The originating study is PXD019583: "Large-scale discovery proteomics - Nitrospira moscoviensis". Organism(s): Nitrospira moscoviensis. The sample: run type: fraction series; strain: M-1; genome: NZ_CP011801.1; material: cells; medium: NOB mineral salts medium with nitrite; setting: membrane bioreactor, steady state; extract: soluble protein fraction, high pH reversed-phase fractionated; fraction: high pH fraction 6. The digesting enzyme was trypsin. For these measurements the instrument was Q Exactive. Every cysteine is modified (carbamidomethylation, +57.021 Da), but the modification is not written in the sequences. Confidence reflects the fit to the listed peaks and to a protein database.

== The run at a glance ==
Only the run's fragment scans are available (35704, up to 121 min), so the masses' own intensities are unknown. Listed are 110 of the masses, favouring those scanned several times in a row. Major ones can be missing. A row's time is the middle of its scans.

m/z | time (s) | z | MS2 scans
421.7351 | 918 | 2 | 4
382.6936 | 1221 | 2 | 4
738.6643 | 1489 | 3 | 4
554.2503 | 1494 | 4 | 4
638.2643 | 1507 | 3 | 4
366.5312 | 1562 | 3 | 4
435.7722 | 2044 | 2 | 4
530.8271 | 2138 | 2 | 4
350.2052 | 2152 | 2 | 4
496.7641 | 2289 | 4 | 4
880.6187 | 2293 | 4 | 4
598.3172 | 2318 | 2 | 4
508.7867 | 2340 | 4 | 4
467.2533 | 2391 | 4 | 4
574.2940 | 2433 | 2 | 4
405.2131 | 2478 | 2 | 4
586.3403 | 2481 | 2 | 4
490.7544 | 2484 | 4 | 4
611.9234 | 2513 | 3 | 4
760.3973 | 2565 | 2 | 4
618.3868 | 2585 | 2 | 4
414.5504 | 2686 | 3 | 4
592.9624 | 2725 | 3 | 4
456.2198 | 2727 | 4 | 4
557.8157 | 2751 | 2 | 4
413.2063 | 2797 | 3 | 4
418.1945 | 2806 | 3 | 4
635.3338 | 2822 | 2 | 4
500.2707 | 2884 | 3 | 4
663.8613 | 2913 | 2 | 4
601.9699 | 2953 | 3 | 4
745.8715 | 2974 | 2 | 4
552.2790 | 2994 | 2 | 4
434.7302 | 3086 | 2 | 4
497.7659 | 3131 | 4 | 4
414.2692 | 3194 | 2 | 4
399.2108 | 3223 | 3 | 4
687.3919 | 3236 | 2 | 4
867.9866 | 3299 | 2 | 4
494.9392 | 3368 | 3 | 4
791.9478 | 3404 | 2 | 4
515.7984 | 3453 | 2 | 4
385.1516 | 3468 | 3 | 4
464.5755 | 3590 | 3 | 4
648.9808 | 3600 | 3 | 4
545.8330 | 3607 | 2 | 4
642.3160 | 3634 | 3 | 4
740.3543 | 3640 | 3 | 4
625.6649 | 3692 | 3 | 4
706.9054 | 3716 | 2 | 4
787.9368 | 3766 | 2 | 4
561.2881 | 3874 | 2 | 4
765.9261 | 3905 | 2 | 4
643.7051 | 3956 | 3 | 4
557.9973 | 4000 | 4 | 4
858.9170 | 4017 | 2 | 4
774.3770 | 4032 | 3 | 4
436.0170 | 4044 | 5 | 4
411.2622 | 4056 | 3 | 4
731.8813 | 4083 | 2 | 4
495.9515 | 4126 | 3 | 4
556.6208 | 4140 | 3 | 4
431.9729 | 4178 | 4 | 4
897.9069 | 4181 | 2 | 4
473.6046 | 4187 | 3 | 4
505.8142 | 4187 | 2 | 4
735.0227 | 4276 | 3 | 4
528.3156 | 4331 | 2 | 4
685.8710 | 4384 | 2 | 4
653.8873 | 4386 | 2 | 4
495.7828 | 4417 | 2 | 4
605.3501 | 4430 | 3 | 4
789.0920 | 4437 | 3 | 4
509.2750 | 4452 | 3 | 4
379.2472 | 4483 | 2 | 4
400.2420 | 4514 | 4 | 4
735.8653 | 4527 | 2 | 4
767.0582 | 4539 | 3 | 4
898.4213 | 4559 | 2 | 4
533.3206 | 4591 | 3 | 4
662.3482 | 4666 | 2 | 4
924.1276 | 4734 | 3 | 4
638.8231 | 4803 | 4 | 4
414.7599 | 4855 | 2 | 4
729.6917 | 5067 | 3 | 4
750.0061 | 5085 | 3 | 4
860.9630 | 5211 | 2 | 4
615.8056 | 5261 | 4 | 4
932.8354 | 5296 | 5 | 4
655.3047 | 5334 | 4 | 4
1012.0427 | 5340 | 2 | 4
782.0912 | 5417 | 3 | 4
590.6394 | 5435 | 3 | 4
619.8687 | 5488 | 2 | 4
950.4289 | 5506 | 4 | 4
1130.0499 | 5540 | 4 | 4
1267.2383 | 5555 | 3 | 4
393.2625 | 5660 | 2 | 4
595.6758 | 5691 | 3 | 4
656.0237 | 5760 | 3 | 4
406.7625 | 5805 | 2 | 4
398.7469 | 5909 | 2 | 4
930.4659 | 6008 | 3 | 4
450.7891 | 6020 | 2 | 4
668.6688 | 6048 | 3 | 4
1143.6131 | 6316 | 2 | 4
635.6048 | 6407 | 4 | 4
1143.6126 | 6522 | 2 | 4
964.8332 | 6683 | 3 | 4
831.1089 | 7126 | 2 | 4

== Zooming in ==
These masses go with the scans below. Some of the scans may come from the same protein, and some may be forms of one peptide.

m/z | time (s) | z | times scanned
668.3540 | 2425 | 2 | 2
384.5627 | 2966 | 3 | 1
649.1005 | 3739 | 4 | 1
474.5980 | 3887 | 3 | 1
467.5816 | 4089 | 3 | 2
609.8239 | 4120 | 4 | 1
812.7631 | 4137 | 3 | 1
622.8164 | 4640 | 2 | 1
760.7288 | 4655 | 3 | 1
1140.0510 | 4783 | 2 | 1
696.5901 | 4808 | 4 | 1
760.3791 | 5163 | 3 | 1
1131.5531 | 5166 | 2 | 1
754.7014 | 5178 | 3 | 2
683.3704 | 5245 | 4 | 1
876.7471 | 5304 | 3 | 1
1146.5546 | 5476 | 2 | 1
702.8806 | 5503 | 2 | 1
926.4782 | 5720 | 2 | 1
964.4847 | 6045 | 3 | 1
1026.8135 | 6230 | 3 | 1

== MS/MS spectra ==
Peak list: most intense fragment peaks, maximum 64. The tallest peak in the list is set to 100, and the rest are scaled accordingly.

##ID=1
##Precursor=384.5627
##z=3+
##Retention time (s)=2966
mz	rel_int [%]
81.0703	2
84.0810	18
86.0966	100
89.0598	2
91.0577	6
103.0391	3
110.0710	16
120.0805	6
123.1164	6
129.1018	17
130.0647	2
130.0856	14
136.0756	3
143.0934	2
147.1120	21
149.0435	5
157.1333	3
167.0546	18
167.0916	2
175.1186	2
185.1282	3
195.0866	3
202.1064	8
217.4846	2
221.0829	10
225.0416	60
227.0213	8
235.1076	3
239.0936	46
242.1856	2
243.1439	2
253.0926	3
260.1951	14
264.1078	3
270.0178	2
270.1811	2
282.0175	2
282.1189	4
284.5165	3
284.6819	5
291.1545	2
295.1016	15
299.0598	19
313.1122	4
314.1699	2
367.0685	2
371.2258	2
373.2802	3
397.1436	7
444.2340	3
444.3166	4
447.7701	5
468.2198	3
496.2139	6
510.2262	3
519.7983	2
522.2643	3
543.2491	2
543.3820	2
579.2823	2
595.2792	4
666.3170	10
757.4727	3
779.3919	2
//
Plausible peptides:
* LSGHDVVAILK (confidence 99%)
From: YcfA family protein (NITMOv2_4788, A0A0K2GJP0)
Matched peaks: 86.0966 Imm-L/I, 147.1120 y1, 84.0810 Imm-K-NH3, 129.1018 y1-H2O, 110.0710 Imm-H, 130.0856 y1-NH3, 260.1951 y2, 397.1436 int. SGHD, 447.7701 y8++, 282.1189 int. SGH, 444.3166 y4, 264.1078 int. SGH-H2O, 757.4727 y7, 510.2262 b5, 373.2802 y3, 270.1811 int. VVA, 779.3919 b8, 519.7983 y10++, 242.1856 y2-H2O, 314.1699 int. DVV, 543.3820 y5

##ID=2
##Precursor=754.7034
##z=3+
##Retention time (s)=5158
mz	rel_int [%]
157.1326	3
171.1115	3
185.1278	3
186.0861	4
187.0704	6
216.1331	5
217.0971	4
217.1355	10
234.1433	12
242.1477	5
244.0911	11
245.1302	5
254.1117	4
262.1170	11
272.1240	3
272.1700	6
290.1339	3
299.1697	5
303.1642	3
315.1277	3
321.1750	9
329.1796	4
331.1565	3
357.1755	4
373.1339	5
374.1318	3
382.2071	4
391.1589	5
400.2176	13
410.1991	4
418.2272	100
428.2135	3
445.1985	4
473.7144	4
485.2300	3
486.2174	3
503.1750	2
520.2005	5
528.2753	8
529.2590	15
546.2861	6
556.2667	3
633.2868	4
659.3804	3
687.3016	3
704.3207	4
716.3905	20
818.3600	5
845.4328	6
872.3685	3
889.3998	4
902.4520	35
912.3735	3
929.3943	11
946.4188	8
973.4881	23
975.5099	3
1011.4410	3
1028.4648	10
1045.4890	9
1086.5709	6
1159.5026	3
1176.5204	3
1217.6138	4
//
Plausible peptides:
* FNEELANAGVMLAGEGLQPSSK (confidence 98%)
From: YCII-related domain-containing protein (NITMOv2_0432, A0A0K2G7D6)
Matched peaks: 418.2272 y4, 902.4520 y9, 973.4881 y10, 716.3905 y7, 529.2590 y5-NH3, 400.2176 y4-H2O, 234.1433 y2, 929.3943 b9-NH3, 244.0911 int. NE, 262.1170 b2, 1028.4648 b10-NH3, 217.1355 int. ML-CO, 321.1750 y3, 1045.4890 b10, 946.4188 b9, 528.2753 y5-H2O, 1086.5709 y11, 187.0704 int. GE, 845.4328 y8, 546.2861 y5, 391.1589 b3, 245.1302 int. ML, 818.3600 b7, 299.1697 int. LAN, 242.1477 int. LQ, 216.1331 y2-H2O, 520.2005 b4, 373.1339 int. NEE, 186.0861 int. AN, 889.3998 b8, 704.3207 b6, 1217.6138 y12, 254.1117 int. PSS-H2O, 357.1755 int. GEGL, 633.2868 b5, 171.1115 int. GL, 428.2135 int. ELAN, 185.1278 int. LA, 272.1240 int. PSS, 872.3685 b8-NH3, 315.1277 int. AGEG, 1176.5204 b11, 157.1326 int. LA-CO, 1159.5026 b11-NH3, 303.1642 y3-H2O, 486.2174 int. NEEL, 374.1318 b3-NH3, 503.1750 b4-NH3

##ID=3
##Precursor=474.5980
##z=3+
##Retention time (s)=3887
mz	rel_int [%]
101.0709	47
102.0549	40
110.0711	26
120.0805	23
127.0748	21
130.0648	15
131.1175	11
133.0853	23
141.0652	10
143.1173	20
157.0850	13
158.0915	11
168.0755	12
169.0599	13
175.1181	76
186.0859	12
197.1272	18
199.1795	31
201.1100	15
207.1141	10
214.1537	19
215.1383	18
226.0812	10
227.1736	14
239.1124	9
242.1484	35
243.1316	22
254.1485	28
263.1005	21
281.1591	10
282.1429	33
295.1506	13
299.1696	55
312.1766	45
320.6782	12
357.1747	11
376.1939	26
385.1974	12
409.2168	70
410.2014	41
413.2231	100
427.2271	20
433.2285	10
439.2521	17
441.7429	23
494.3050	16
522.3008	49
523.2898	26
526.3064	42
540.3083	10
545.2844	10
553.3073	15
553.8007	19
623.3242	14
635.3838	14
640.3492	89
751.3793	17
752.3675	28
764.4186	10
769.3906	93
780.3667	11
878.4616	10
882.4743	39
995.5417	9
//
Plausible peptides:
* QGLQILENLTHR (confidence 99%)
From: Glutamate synthase [NADPH] large chain (gltB, A0A0K2GHL8)
Matched peaks: 413.2231 y3, 769.3906 y6, 640.3492 y5, 175.1181 y1, 409.2168 b4-H2O, 299.1696 b3, 522.3008 b5-H2O, 101.0709 a1, 312.1766 y2, 526.3064 y4, 410.2014 b4-NH3, 102.0549 Imm-E, 882.4743 y7, 242.1484 int. LQ, 282.1429 b3-NH3, 199.1795 int. IL-CO, 752.3675 y6-NH3, 110.0711 Imm-H, 523.2898 b5-NH3, 376.1939 y6-H2O++, 441.7429 y7++, 243.1316 int. LE, 427.2271 b4, 553.8007 y9-NH3++, 214.1537 int. LQ-CO, 215.1383 int. LT, 197.1272 int. LT-H2O, 751.3793 y6-H2O, 553.3073 y9-H2O++, 635.3838 b6-H2O, 623.3242 y5-NH3, 227.1736 int. IL, 169.0599 b2-NH3, 295.1506 y2-NH3, 186.0859 b2, 320.6782 y5++, 168.0755 b2-H2O, 385.1974 y6++, 158.0915 a2, 357.1747 int. LEN, 540.3083 b5, 433.2285 y7-NH3++, 281.1591 b3-H2O, 878.4616 b8-H2O, 764.4186 b7-H2O, 207.1141 y3++, 239.1124 int. TH

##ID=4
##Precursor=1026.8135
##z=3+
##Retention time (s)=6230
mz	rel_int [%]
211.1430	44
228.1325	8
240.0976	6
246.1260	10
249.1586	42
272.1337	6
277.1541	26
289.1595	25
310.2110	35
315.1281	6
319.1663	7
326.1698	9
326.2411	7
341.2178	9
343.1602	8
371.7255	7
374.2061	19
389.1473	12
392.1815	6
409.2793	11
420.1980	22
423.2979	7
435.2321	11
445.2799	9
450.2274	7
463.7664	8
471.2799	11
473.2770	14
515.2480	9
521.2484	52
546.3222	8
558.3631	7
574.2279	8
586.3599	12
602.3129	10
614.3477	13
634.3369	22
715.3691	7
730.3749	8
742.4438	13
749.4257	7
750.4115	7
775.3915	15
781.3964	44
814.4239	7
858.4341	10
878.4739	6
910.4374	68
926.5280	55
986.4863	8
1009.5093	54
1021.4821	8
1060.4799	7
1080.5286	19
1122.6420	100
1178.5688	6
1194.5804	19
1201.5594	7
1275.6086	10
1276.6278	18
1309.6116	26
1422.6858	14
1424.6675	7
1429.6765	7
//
Plausible peptides:
* LYPIVYEQQSDSACLDNAVEFLTMGGR picked at isotope +2 (confidence 90%)
From: Glutamate synthase [NADPH] large chain (gltB, A0A0K2GHL8)
Matched peaks: 910.4374 y8, 1009.5093 y9, 521.2484 y5, 211.1430 int. PI, 781.3964 y7, 249.1586 a2, 310.2110 int. PIV, 277.1541 b2, 1309.6116 y12, 289.1595 y3, 634.3369 y6, 420.1980 y4, 1194.5804 y11, 374.2061 b3, 473.2770 int. YPIV, 1422.6858 y13, 586.3599 b5, 389.1473 int. CLD, 602.3129 int. PIVYE, 730.3749 int. PIVYEQ, 343.1602 int. LDN, 749.4257 b6, 558.3631 a5, 272.1337 y3-NH3, 392.1815 int. VYE, 878.4739 b7

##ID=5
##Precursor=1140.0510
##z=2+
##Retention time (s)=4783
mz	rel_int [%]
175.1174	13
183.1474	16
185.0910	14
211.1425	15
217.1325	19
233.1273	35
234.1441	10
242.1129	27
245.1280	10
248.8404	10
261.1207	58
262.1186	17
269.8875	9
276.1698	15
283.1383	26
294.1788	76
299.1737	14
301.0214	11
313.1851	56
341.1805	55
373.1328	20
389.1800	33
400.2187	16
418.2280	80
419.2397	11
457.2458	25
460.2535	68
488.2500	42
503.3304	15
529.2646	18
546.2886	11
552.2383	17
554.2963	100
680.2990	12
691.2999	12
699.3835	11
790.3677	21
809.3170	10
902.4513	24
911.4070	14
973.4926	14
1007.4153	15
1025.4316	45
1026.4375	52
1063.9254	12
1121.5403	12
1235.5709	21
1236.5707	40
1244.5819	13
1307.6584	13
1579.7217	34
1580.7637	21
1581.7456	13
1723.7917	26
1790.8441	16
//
Plausible peptides:
* FNEELANAGVM(ox)LAGEGLQPSSK picked at isotope +1 (confidence 90%)
From: YCII-related domain-containing protein (NITMOv2_0432, A0A0K2G7D6)
Matched peaks: 418.2280 y4, 902.4513 y9, 529.2646 y5-NH3, 262.1186 b2, 400.2187 y4-H2O, 973.4926 y10, 546.2886 y5, 234.1441 y2

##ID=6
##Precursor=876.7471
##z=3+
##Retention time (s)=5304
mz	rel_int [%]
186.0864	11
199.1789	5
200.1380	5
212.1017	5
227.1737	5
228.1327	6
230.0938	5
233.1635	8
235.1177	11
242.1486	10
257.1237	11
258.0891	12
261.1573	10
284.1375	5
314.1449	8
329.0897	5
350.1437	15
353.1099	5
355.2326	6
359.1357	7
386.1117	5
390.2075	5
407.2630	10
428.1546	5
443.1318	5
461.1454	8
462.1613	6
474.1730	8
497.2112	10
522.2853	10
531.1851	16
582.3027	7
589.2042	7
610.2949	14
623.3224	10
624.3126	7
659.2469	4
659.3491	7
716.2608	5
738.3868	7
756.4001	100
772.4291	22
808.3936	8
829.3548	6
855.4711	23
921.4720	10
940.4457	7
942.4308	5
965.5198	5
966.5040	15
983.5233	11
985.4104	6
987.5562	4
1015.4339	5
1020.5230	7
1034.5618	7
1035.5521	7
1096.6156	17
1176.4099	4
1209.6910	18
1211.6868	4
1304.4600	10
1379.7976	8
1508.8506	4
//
Plausible peptides:
* GAQGCDPCTGDGAGILLQVPHDFLK picked at isotope +2 (confidence 99%)
From: Glutamate synthase [NADPH] large chain (gltB, A0A0K2GHL8)
Matched peaks: 756.4001 y6, 855.4711 y7, 1209.6910 y10, 1096.6156 y9, 531.1851 int. PCTGD, 350.1437 int. PHD, 966.5040 y8-NH3, 610.2949 int. PHDFL, 258.0891 int. PC, 983.5233 y8, 186.0864 int. QG, 235.1177 int. PH, 257.1237 b3, 522.2853 y4, 407.2630 y3, 1304.4600 b14, 242.1486 int. LQ, 497.2112 int. PHDF, 261.1573 int. FL, 461.1454 int. QGCD, 233.1635 int. FL-CO, 314.1449 b4, 474.1730 b5, 1379.7976 y12, 659.3491 y5, 589.2042 b6, 359.1357 int. PCT, 738.3868 y6-H2O, 228.1327 int. QV, 355.2326 int. LLQ, 965.5198 y8-H2O, 199.1789 int. IL-CO, 227.1737 int. IL, 200.1380 int. QV-CO, 230.0938 int. PC-CO, 1176.4099 b12

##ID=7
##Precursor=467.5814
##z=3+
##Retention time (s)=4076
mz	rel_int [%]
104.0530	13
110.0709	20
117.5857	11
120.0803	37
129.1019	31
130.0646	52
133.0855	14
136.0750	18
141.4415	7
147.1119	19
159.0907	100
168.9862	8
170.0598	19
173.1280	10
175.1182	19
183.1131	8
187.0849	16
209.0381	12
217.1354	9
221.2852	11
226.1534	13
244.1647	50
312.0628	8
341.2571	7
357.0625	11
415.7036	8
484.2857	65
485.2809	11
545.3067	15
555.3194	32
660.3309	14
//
Plausible peptides:
* RVLDAWDGMLPK (confidence 99%)
From: Glutamate synthase [NADPH] large chain (gltB, A0A0K2GHL8)
Matched peaks: 159.0907 Imm-W, 484.2857 b4, 244.1647 y2, 120.0803 b2-NH3++, 555.3194 b5, 129.1019 y1-H2O, 147.1119 y1, 545.3067 y5, 660.3309 y6, 104.0530 Imm-M, 226.1534 y2-H2O, 341.2571 a3

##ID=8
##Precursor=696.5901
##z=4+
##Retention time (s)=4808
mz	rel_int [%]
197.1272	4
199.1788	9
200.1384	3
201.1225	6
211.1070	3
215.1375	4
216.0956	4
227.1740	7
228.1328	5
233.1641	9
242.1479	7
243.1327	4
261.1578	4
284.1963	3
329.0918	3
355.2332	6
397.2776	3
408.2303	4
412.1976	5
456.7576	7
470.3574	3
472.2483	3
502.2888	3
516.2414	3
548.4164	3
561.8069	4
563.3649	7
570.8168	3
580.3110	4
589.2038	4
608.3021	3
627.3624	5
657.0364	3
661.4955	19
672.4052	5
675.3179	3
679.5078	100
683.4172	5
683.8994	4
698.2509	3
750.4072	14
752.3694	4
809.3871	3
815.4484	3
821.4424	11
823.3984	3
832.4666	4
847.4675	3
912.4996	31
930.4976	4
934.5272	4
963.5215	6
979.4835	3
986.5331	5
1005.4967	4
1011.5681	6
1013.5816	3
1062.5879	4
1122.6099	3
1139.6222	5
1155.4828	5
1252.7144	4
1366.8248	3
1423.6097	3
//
Plausible peptides:
* GAQGCDPCTGDGAGILLQVPHDFLKR picked at isotope +1 (confidence 90%)
From: Glutamate synthase [NADPH] large chain (gltB, A0A0K2GHL8)
Matched peaks: 912.4996 y7, 242.1479 int. AGI, 456.7576 y7++, 563.3649 y4, 1011.5681 y8, 355.2332 int. LLQ, 683.4172 y11++, 1139.6222 y9, 589.2038 b6, 1252.7144 y10, 408.2303 y6++, 561.8069 y9-NH3++, 1122.6099 y9-NH3, 397.2776 int. GILL, 284.1963 int. GIL, 200.1384 y3-NH3++, 815.4484 y6

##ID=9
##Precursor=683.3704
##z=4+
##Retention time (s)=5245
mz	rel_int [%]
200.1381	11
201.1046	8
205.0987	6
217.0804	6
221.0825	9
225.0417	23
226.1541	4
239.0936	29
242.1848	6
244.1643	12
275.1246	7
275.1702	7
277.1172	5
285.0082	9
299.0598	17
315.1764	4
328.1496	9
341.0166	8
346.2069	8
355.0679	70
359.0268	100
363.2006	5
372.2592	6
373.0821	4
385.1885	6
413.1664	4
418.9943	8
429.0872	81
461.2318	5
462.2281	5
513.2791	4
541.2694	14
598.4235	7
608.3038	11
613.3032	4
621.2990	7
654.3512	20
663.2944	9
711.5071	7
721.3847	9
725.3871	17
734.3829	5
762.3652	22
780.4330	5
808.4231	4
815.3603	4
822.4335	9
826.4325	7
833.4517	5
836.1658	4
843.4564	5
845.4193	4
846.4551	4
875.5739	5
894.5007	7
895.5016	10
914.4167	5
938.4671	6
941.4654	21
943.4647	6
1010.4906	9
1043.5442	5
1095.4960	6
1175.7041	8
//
Plausible peptides:
* TGRPEIATDPMGVEVSDVYIILKPK picked at isotope +2 (confidence 90%)
From: Cation efflux system protein CzcA (czcA, A0A0K2GED4)
Matched peaks: 941.4654 b9, 654.3512 b6, 725.3871 b7, 541.2694 b5, 244.1643 y2, 1175.7041 y10, 598.4235 y5, 826.4325 b8, 711.5071 y6, 894.5007 y16++, 372.2592 y3, 363.2006 b7++, 462.2281 b9-H2O++, 226.1541 y2-H2O, 315.1764 b3, 808.4231 b8-H2O, 513.2791 a5

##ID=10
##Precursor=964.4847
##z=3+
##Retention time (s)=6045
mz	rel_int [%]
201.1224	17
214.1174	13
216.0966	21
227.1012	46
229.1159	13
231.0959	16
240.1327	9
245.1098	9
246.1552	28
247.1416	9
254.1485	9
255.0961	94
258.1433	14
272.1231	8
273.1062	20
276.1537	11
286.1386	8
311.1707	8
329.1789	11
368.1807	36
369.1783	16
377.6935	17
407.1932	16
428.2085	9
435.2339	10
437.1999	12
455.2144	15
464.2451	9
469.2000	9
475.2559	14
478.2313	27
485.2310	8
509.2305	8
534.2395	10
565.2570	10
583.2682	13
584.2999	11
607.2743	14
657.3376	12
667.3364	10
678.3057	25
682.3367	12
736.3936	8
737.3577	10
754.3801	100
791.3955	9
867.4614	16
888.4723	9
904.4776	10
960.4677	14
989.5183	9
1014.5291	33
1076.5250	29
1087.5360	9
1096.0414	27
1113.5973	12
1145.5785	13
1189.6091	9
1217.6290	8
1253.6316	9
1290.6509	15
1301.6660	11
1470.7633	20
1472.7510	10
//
Plausible peptides:
* AAADVGVSLPNAGEYGVGM(ox)VFLPPQADAR picked at isotope +3 (confidence 80%)
* anything else (confidence 20%)
From: Glutamate synthase [NADPH] large chain (gltB, A0A0K2GHL8), if the peptide is right
Matched peaks: 754.3801 y7, 1014.5291 y9, 246.1552 y2, 377.6935 y7++, 369.1783 y7-NH3++, 867.4614 y8, 214.1174 b3, 1113.5973 y10, 584.2999 b7, 737.3577 y7-NH3, 469.2000 int. PNAGE, 428.2085 b5, 509.2305 int. PPQAD, 272.1231 int. DVG, 286.1386 int. ADV, 485.2310 b6

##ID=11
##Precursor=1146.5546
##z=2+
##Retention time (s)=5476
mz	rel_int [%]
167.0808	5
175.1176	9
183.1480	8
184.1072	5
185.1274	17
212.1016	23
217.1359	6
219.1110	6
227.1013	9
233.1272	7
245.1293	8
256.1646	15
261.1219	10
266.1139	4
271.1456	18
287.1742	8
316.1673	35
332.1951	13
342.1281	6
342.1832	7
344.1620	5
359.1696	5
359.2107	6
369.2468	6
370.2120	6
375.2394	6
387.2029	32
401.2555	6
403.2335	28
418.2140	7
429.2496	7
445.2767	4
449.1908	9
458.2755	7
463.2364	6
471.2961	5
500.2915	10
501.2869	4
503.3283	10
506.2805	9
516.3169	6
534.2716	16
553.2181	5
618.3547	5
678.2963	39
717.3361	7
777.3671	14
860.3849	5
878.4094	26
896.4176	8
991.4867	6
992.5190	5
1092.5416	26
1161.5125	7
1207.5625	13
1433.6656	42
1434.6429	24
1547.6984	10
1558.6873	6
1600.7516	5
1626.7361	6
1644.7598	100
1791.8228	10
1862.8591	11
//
Plausible peptides:
* LAMIAFPNPEDTITVGTAGCGR picked at isotope +1 (confidence 90%)
From: 2-oxoacid:ferredoxin oxidoreductase, beta subunit (forB, A0A0K2G8D4)
Matched peaks: 1644.7598 y16, 1433.6656 y14, 678.2963 y7, 316.1673 b3, 387.2029 int. AMIA, 878.4094 y9, 1092.5416 y11, 212.1016 int. PN, 185.1274 b2, 777.3671 y8, 1207.5625 y12, 332.1951 int. IAF, 1862.8591 y18, 1547.6984 y15, 500.2915 b5, 1791.8228 y17, 175.1176 y1, 449.1908 y4, 227.1013 int. PE, 896.4176 y17++, 245.1293 int. MI, 717.3361 y14++, 429.2496 b4, 401.2555 a4, 342.1281 int. PED, 463.2364 int. MIAF, 217.1359 int. MI-CO, 991.4867 y10, 1626.7361 y16-H2O, 219.1110 int. AF, 359.1696 int. FPN, 184.1072 int. PN-CO, 553.2181 int. PNPED

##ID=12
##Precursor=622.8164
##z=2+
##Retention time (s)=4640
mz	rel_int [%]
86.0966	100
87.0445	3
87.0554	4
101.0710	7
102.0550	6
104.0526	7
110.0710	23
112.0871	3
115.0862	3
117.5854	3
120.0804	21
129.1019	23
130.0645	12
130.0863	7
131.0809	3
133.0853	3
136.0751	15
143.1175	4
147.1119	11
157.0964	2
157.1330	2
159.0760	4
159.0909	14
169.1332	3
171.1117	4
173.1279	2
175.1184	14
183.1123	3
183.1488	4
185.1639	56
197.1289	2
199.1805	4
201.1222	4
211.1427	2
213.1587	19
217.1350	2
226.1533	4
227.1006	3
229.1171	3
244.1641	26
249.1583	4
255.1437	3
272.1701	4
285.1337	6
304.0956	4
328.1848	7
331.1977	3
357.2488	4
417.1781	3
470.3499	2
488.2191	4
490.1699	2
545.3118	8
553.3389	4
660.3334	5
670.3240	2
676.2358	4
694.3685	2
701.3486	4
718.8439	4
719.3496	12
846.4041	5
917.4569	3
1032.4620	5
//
Compared with scan 7, this peptide measures about 156.10 Da lighter. Shared peaks include that scan's y1, y2, y5 and y6. Moved by the same mass: scan 7's b4 to 328.1848 (b3 here).
Plausible peptides:
* VLDAWDGMLPK (confidence 99%)
From: Glutamate synthase [NADPH] large chain (gltB, A0A0K2GHL8)
Matched peaks: 86.0966 Imm-L/I, 185.1639 a2, 244.1641 y2, 129.1019 y1-H2O, 213.1587 b2, 159.0909 Imm-W, 147.1119 y1, 545.3118 y5, 328.1848 b3, 130.0863 y1-NH3, 104.0526 Imm-M, 846.4041 y7, 1032.4620 y9, 660.3334 y6, 226.1533 y2-H2O, 183.1488 int. LP-CO, 201.1222 int. LD-CO, 357.2488 y3, 304.0956 int. DGM, 229.1171 int. LD, 917.4569 y8, 417.1781 int. DGML, 211.1427 int. LP, 490.1699 int. WDGM

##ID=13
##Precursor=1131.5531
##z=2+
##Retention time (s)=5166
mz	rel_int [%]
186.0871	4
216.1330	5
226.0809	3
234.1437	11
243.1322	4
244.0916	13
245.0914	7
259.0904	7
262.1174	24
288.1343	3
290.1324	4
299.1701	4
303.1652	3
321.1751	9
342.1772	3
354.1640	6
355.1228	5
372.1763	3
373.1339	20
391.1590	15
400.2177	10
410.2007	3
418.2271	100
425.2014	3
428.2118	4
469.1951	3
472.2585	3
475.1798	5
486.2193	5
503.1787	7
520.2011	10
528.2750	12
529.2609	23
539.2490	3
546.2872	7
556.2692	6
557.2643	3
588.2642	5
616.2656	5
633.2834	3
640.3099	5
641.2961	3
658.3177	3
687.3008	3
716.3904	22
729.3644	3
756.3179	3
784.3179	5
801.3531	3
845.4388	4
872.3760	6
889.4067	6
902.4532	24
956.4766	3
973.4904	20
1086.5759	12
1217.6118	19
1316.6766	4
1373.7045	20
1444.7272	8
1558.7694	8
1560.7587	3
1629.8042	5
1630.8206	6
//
Same neutral mass as scan 2, in a different charge state and at about the same time. The peaks in common include that scan's y4, y5, y7, y8, y9, y10, y11 and y12.
Plausible peptides:
* FNEELANAGVMLAGEGLQPSSK (confidence 99%)
From: YCII-related domain-containing protein (NITMOv2_0432, A0A0K2G7D6)
Matched peaks: 418.2271 y4, 902.4532 y9, 262.1174 b2, 529.2609 y5-NH3, 716.3904 y7, 1373.7045 y14, 373.1339 int. NEE, 973.4904 y10, 1217.6118 y12, 391.1590 b3, 244.0916 int. NE, 528.2750 y5-H2O, 1086.5759 y11, 234.1437 y2, 400.2177 y4-H2O, 520.2011 b4, 321.1751 y3, 1444.7272 y15, 1558.7694 y16, 259.0904 int. EE, 245.0914 b2-NH3, 546.2872 y5, 503.1787 b4-NH3, 354.1640 int. EEL-H2O, 889.4067 b8, 872.3760 b8-NH3, 1630.8206 y17 isotope, 486.2193 int. NEEL, 1629.8042 y17, 216.1330 y2-H2O, 355.1228 int. NEE-H2O, 428.2118 int. ELAN, 845.4388 y8, 186.0871 int. AN, 299.1701 int. LAN, 1316.6766 y13, 243.1322 int. EL, 372.1763 int. EEL, 226.0809 int. NE-H2O, 303.1652 y3-H2O, 288.1343 int. GVM, 687.3008 b6-NH3, 342.1772 int. NAGV, 633.2834 b5

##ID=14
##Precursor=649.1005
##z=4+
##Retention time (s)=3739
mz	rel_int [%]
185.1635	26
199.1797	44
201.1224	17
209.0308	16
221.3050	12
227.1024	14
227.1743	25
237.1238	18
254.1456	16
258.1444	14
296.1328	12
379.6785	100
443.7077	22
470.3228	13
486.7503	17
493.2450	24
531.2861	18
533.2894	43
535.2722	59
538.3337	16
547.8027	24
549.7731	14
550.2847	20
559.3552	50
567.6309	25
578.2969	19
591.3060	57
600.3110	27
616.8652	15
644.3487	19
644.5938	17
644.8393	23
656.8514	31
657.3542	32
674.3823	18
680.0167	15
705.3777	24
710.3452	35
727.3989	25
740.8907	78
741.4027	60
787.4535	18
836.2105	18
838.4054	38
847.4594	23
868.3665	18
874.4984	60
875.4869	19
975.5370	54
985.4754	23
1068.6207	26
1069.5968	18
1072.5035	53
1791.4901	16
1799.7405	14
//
Plausible peptides:
* RRGSEGDQVLTIPAHTSLDLGTLR picked at isotope +1 (confidence 99%)
From: YcfA family protein (NITMOv2_4788, A0A0K2GJP0)
Matched peaks: 379.6785 b7++, 740.8907 b14++, 874.4984 y8, 591.3060 b11-H2O++, 975.5370 y9, 559.3552 y5, 657.3542 y6-NH3, 656.8514 b12++, 600.3110 b11++, 547.8027 y10-H2O++, 705.3777 b13++, 493.2450 b9++, 644.8393 parent-NH3++++ isotope, 985.4754 b9, 443.7077 b8++, 644.3487 parent-H2O++++, 787.4535 y7, 674.3823 y6, 201.1224 int. SL, 644.5938 parent-NH3++++

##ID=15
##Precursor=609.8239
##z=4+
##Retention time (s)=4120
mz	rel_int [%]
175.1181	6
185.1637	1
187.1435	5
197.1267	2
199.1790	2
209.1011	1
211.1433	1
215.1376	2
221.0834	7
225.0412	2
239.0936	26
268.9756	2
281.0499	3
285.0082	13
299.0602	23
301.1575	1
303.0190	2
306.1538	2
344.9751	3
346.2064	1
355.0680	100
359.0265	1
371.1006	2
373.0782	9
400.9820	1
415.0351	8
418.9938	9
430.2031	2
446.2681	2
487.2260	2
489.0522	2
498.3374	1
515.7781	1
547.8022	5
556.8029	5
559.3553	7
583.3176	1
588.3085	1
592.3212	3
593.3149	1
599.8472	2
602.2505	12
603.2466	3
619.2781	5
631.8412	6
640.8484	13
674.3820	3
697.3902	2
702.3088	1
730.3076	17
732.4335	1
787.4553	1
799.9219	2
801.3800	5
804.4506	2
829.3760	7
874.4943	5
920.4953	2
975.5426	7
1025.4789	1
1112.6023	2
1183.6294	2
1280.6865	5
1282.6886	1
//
Plausible peptides:
* RGSEGDQVLTIPAHTSLDLGTLR (confidence 99%)
From: YcfA family protein (NITMOv2_4788, A0A0K2GJP0)
Matched peaks: 730.3076 b7, 640.8484 y12++, 602.2505 b6, 975.5426 y9, 829.3760 b8, 559.3553 y5, 631.8412 y12-H2O++, 175.1181 y1, 556.8029 y10++, 547.8022 y10-H2O++, 874.4943 y8, 1280.6865 y12, 801.3800 a8, 674.3820 y6, 592.3212 y11++, 1112.6023 y10, 446.2681 y4, 430.2031 b4, 306.1538 int. PAH, 487.2260 b5, 697.3902 y13++, 804.4506 y15++, 1183.6294 y11, 702.3088 a7, 787.4553 y7, 583.3176 y11-H2O++, 301.1575 b3, 588.3085 b17+++

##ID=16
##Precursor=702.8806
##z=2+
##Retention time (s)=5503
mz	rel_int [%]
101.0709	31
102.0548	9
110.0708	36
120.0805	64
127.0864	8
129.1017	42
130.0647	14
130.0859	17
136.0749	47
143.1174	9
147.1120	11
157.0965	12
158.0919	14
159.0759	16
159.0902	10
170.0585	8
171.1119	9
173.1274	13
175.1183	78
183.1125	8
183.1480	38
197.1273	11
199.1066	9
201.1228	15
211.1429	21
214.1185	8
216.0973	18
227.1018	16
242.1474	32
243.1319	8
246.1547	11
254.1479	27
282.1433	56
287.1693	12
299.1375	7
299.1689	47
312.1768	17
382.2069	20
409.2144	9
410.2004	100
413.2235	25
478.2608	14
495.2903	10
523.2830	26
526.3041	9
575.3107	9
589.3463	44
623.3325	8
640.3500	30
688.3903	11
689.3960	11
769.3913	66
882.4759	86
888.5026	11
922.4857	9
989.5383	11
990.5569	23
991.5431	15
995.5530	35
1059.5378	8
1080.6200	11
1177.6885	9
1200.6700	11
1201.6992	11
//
Relative to scan 3, this peptide measures about 17.03 Da lighter. The peaks in common include scan 3's y1, y2, y3, y4, y5, y6 and y7. Moved by the same mass: scan 3's b3 to 282.1433, b4 to 410.2004, b5 to 523.2830.
Plausible peptides:
* (pyro)-QGLQILENLTHR (confidence 99%)
From: Glutamate synthase [NADPH] large chain (gltB, A0A0K2GHL8)
Matched peaks: 410.2004 b4, 882.4759 y7, 175.1183 y1, 769.3913 y6, 282.1433 b3, 299.1689 int. GLQ, 110.0708 Imm-H, 995.5530 y8, 242.1474 int. LQ, 101.0709 Imm-Q, 640.3500 y5, 254.1479 a3, 523.2830 b5, 413.2235 y3, 382.2069 a4, 312.1768 y2, 158.0919 y1-NH3, 495.2903 a5, 143.1174 int. GL-CO, 171.1119 int. GL, 526.3041 y4, 102.0548 Imm-E, 243.1319 int. LE

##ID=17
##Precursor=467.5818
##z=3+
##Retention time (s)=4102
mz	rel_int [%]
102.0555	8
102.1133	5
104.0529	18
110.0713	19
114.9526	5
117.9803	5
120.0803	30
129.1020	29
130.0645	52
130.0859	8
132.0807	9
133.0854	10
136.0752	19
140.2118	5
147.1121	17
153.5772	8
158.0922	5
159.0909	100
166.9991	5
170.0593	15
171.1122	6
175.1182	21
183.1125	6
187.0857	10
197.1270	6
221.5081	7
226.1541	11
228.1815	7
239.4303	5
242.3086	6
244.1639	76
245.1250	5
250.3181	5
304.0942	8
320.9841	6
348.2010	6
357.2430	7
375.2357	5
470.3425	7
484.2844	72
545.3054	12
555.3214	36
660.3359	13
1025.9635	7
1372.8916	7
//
The same precursor as scan 7 and at about the same time. Recurring here: that scan's b4, b5, y1, y2, y5 and y6.
Plausible peptides:
* RVLDAWDGMLPK (confidence 99%)
From: Glutamate synthase [NADPH] large chain (gltB, A0A0K2GHL8)
Matched peaks: 159.0909 Imm-W, 244.1639 y2, 484.2844 b4, 555.3214 b5, 120.0803 b2-NH3++, 129.1020 y1-H2O, 104.0529 Imm-M, 147.1121 y1, 660.3359 y6, 545.3054 y5, 226.1541 y2-H2O, 304.0942 int. DGM, 130.0859 y1-NH3, 357.2430 y3, 228.1815 a2

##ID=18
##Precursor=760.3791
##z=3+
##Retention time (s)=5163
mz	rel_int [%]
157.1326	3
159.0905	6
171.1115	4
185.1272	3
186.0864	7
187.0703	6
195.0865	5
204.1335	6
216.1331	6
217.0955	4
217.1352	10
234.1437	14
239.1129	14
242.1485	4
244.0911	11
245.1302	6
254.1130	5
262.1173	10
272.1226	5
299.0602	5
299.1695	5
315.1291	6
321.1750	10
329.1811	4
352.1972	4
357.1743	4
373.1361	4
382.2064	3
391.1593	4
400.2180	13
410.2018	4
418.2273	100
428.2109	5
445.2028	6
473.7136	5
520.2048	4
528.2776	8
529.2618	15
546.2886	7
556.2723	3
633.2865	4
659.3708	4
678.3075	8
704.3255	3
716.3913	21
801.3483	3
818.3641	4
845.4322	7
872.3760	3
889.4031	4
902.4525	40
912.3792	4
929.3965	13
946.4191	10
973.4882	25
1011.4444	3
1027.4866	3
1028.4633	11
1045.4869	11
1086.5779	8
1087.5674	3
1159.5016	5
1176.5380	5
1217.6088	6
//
Plausible peptides:
* FNEELANAGVM(ox)LAGEGLQPSSK picked at isotope +1 (confidence 90%)
From: YCII-related domain-containing protein (NITMOv2_0432, A0A0K2G7D6)
Matched peaks: 418.2273 y4, 902.4525 y9, 973.4882 y10, 716.3913 y7, 529.2618 y5-NH3, 234.1437 y2, 400.2180 y4-H2O, 929.3965 b9-NH3, 1045.4869 b10, 244.0911 int. NE, 1028.4633 b10-NH3, 946.4191 b9, 262.1173 b2, 321.1750 y3, 1086.5779 y11, 528.2776 y5-H2O, 845.4322 y8, 186.0864 int. AN, 546.2886 y5, 187.0703 int. GE, 315.1291 int. AGEG, 216.1331 y2-H2O, 272.1226 int. PSS, 428.2109 int. ELAN, 299.1695 int. LAN, 254.1130 int. PSS-H2O, 391.1593 b3, 520.2048 b4, 659.3708 y6, 818.3641 b7, 242.1485 int. LQ, 171.1115 int. GL, 889.4031 b8, 373.1361 int. NEE, 633.2865 b5, 357.1743 int. GEGL, 185.1272 int. LA, 872.3760 b8-NH3, 1027.4866 b10-H2O, 157.1326 int. LA-CO, 801.3483 b7-NH3, 704.3255 b6

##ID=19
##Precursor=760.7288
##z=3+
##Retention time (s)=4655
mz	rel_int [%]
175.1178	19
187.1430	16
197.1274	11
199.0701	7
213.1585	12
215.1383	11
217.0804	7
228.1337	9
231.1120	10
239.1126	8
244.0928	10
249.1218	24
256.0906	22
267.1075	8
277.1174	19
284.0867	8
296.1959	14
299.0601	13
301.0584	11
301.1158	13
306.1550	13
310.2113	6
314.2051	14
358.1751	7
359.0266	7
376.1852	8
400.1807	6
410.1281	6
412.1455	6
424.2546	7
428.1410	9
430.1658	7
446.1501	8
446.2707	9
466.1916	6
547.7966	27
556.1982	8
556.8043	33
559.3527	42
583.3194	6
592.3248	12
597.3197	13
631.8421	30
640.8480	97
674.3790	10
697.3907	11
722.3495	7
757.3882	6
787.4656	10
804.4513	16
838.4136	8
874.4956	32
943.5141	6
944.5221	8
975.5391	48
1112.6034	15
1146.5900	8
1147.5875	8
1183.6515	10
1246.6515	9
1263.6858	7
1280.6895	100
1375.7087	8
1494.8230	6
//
Compared with scan 15, the neutral mass is about 156.10 Da lighter. The peaks in common include scan 15's y10, y10++, y11, y11++, y12, y12++, y13++ and y15++. Shifted by that mass: scan 15's b6 to 446.1501 (b5 here).
Plausible peptides:
* GSEGDQVLTIPAHTSLDLGTLR (confidence 99%)
From: YcfA family protein (NITMOv2_4788, A0A0K2GJP0)
Matched peaks: 1280.6895 y12, 640.8480 y12++, 975.5391 y9, 559.3527 y5, 556.8043 y10++, 874.4956 y8, 631.8421 y12-H2O++, 547.7966 y10-H2O++, 256.0906 b3-H2O, 175.1178 y1, 804.4513 y15++, 187.1430 int. LT-CO, 1112.6034 y10, 296.1959 int. VLT-H2O, 314.2051 int. VLT, 301.1158 int. GDQ, 306.1550 int. PAH, 213.1585 int. VL, 592.3248 y11++, 215.1383 int. LT, 697.3907 y13++, 197.1274 int. LT-H2O, 1183.6515 y11, 787.4656 y7, 244.0928 int. DQ, 674.3790 y6, 446.2707 y4, 428.1410 b5-H2O, 228.1337 int. QV, 239.1126 int. HT, 556.1982 b6-H2O, 446.1501 b5, 217.0804 int. SE, 199.0701 int. SE-H2O, 400.1807 int. GDQV, 583.3194 y11-H2O++, 1494.8230 y14

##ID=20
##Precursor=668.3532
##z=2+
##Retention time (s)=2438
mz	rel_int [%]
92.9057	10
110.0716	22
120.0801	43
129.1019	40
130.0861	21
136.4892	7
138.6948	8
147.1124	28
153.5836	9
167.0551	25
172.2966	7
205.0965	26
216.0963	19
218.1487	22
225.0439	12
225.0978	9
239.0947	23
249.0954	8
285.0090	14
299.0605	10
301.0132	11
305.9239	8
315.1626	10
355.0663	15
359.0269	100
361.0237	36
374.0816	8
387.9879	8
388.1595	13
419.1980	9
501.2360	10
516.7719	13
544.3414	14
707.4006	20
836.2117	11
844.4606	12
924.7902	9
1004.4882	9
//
Plausible peptides:
* FGVTSHYLVNAK (confidence 99%)
From: Glutamate synthase [NADPH] large chain (gltB, A0A0K2GHL8)
Matched peaks: 120.0801 Imm-F, 129.1019 y1-H2O, 147.1124 y1, 205.0965 b2, 110.0716 Imm-H, 218.1487 y2, 130.0861 y1-NH3, 707.4006 y6, 544.3414 y5, 516.7719 y9++, 388.1595 int. SHY, 844.4606 y7, 315.1626 y3-NH3

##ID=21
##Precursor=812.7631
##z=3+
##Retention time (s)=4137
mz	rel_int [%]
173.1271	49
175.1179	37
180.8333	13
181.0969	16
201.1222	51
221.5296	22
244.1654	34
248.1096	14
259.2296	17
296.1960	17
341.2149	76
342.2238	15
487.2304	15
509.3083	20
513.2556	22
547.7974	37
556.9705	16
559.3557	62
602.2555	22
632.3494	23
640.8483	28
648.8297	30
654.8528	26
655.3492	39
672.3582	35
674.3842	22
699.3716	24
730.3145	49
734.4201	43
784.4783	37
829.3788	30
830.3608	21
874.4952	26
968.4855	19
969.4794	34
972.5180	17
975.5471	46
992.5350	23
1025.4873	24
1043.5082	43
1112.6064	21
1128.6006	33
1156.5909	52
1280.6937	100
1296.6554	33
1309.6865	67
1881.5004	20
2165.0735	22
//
The same neutral mass as scan 15, in a different charge state and at about the same time. Recurring here: that scan's y1, y5, y6, y8, y9, y10, y12 and y12++.
Plausible peptides:
* RGSEGDQVLTIPAHTSLDLGTLR (confidence 99%)
From: YcfA family protein (NITMOv2_4788, A0A0K2GJP0)
Matched peaks: 1280.6937 y12, 341.2149 int. QVL, 559.3557 y5, 1156.5909 b11, 201.1222 int. SL, 173.1271 int. SL-CO, 730.3145 b7, 975.5471 y9, 1043.5082 b10, 547.7974 y10-H2O++, 175.1179 y1, 1128.6006 a11, 829.3788 b8, 640.8483 y12++, 874.4952 y8, 1025.4873 b10-H2O, 632.3494 y12-NH3++, 513.2556 b10-H2O++, 602.2555 b6, 674.3842 y6, 1112.6064 y10, 487.2304 b5

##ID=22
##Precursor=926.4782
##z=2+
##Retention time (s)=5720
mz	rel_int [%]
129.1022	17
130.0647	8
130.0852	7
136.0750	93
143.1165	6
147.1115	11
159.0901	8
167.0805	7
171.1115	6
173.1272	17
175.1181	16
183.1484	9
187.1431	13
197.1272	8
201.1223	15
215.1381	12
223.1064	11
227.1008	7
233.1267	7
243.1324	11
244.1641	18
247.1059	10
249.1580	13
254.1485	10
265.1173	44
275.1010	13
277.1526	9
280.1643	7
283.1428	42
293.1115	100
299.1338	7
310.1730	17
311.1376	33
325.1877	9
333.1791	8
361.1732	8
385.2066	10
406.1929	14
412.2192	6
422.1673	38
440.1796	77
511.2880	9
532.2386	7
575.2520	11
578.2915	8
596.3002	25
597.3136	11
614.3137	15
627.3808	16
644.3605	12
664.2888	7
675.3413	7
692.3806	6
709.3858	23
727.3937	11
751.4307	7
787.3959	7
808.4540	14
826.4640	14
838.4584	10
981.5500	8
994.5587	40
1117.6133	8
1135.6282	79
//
Plausible peptides:
* EYFYIPSLSAGTIVYK picked at isotope +1 (confidence 90%)
From: Glutamate synthase [NADPH] large chain (gltB, A0A0K2GHL8)
Matched peaks: 293.1115 b2, 136.0750 Imm-Y, 1135.6282 y11, 440.1796 b3, 265.1173 a2, 283.1428 int. YF-CO, 422.1673 b3-H2O, 311.1376 int. YF, 310.1730 y2, 129.1022 y1-H2O, 173.1272 int. SL-CO, 201.1223 int. SL, 249.1580 int. YI-CO, 187.1431 int. TI-CO, 275.1010 b2-H2O, 215.1381 int. TI, 147.1115 y1, 385.2066 int. PSLS, 838.4584 y8, 277.1526 int. YI, 197.1272 int. TI-H2O, 1117.6133 y11-H2O, 751.4307 y7, 130.0852 y1-NH3

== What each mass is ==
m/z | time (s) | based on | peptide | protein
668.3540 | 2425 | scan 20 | FGVTSHYLVNAK | gltB
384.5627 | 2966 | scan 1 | LSGHDVVAILK | YcfA family protein (A0A0K2GJP0)
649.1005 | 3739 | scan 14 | RRGSEGDQVLTIPAHTSLDLGTLR picked at isotope +1 | YcfA family protein (A0A0K2GJP0)
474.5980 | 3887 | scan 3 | QGLQILENLTHR | gltB
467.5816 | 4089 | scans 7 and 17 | RVLDAWDGMLPK | gltB
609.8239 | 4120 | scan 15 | RGSEGDQVLTIPAHTSLDLGTLR | YcfA family protein (A0A0K2GJP0)
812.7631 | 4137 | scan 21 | RGSEGDQVLTIPAHTSLDLGTLR | YcfA family protein (A0A0K2GJP0)
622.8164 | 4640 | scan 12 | VLDAWDGMLPK | gltB
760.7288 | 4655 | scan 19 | GSEGDQVLTIPAHTSLDLGTLR | YcfA family protein (A0A0K2GJP0)
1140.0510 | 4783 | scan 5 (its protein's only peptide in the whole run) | FNEELANAGVM(ox)LAGEGLQPSSK picked at isotope +1 | YCII-related domain-containing protein (A0A0K2G7D6) (rests on one peptide)
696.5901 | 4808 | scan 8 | GAQGCDPCTGDGAGILLQVPHDFLKR picked at isotope +1 | gltB
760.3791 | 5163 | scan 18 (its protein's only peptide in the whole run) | FNEELANAGVM(ox)LAGEGLQPSSK picked at isotope +1 | YCII-related domain-containing protein (A0A0K2G7D6) (rests on one peptide)
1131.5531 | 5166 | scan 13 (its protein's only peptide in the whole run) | FNEELANAGVMLAGEGLQPSSK | YCII-related domain-containing protein (A0A0K2G7D6) (rests on one peptide)
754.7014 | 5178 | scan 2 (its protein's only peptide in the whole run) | FNEELANAGVMLAGEGLQPSSK | YCII-related domain-containing protein (A0A0K2G7D6) (rests on one peptide)
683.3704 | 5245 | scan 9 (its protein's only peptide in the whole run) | TGRPEIATDPMGVEVSDVYIILKPK picked at isotope +2 | czcA (rests on one peptide)
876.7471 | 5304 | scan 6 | GAQGCDPCTGDGAGILLQVPHDFLK picked at isotope +2 | gltB
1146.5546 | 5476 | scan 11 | LAMIAFPNPEDTITVGTAGCGR picked at isotope +1 | forB
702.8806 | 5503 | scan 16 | (pyro)-QGLQILENLTHR | gltB
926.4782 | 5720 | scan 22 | EYFYIPSLSAGTIVYK picked at isotope +1 | gltB
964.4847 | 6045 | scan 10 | AAADVGVSLPNAGEYGVGM(ox)VFLPPQADAR picked at isotope +3 (uncertain) | gltB, if the peptide is right
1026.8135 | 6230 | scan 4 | LYPIVYEQQSDSACLDNAVEFLTMGGR picked at isotope +2 | gltB

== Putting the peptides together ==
- Scans 1, 14, 15, 19 and 21: 4 peptides of YcfA family protein (NITMOv2_4788, A0A0K2GJP0). These scans cover residues 7-17 and 35-58 of its 80 residues.
- Scans 3, 4, 6, 7, 8, 12, 16, 17, 20 and 22: 8 peptides of Glutamate synthase [NADPH] large chain (gltB, A0A0K2GHL8). These scans cover residues 42-79, 189-204, 287-313, 942-953 and 1471-1482 of its 1506 residues. Scan 10 may belong here too.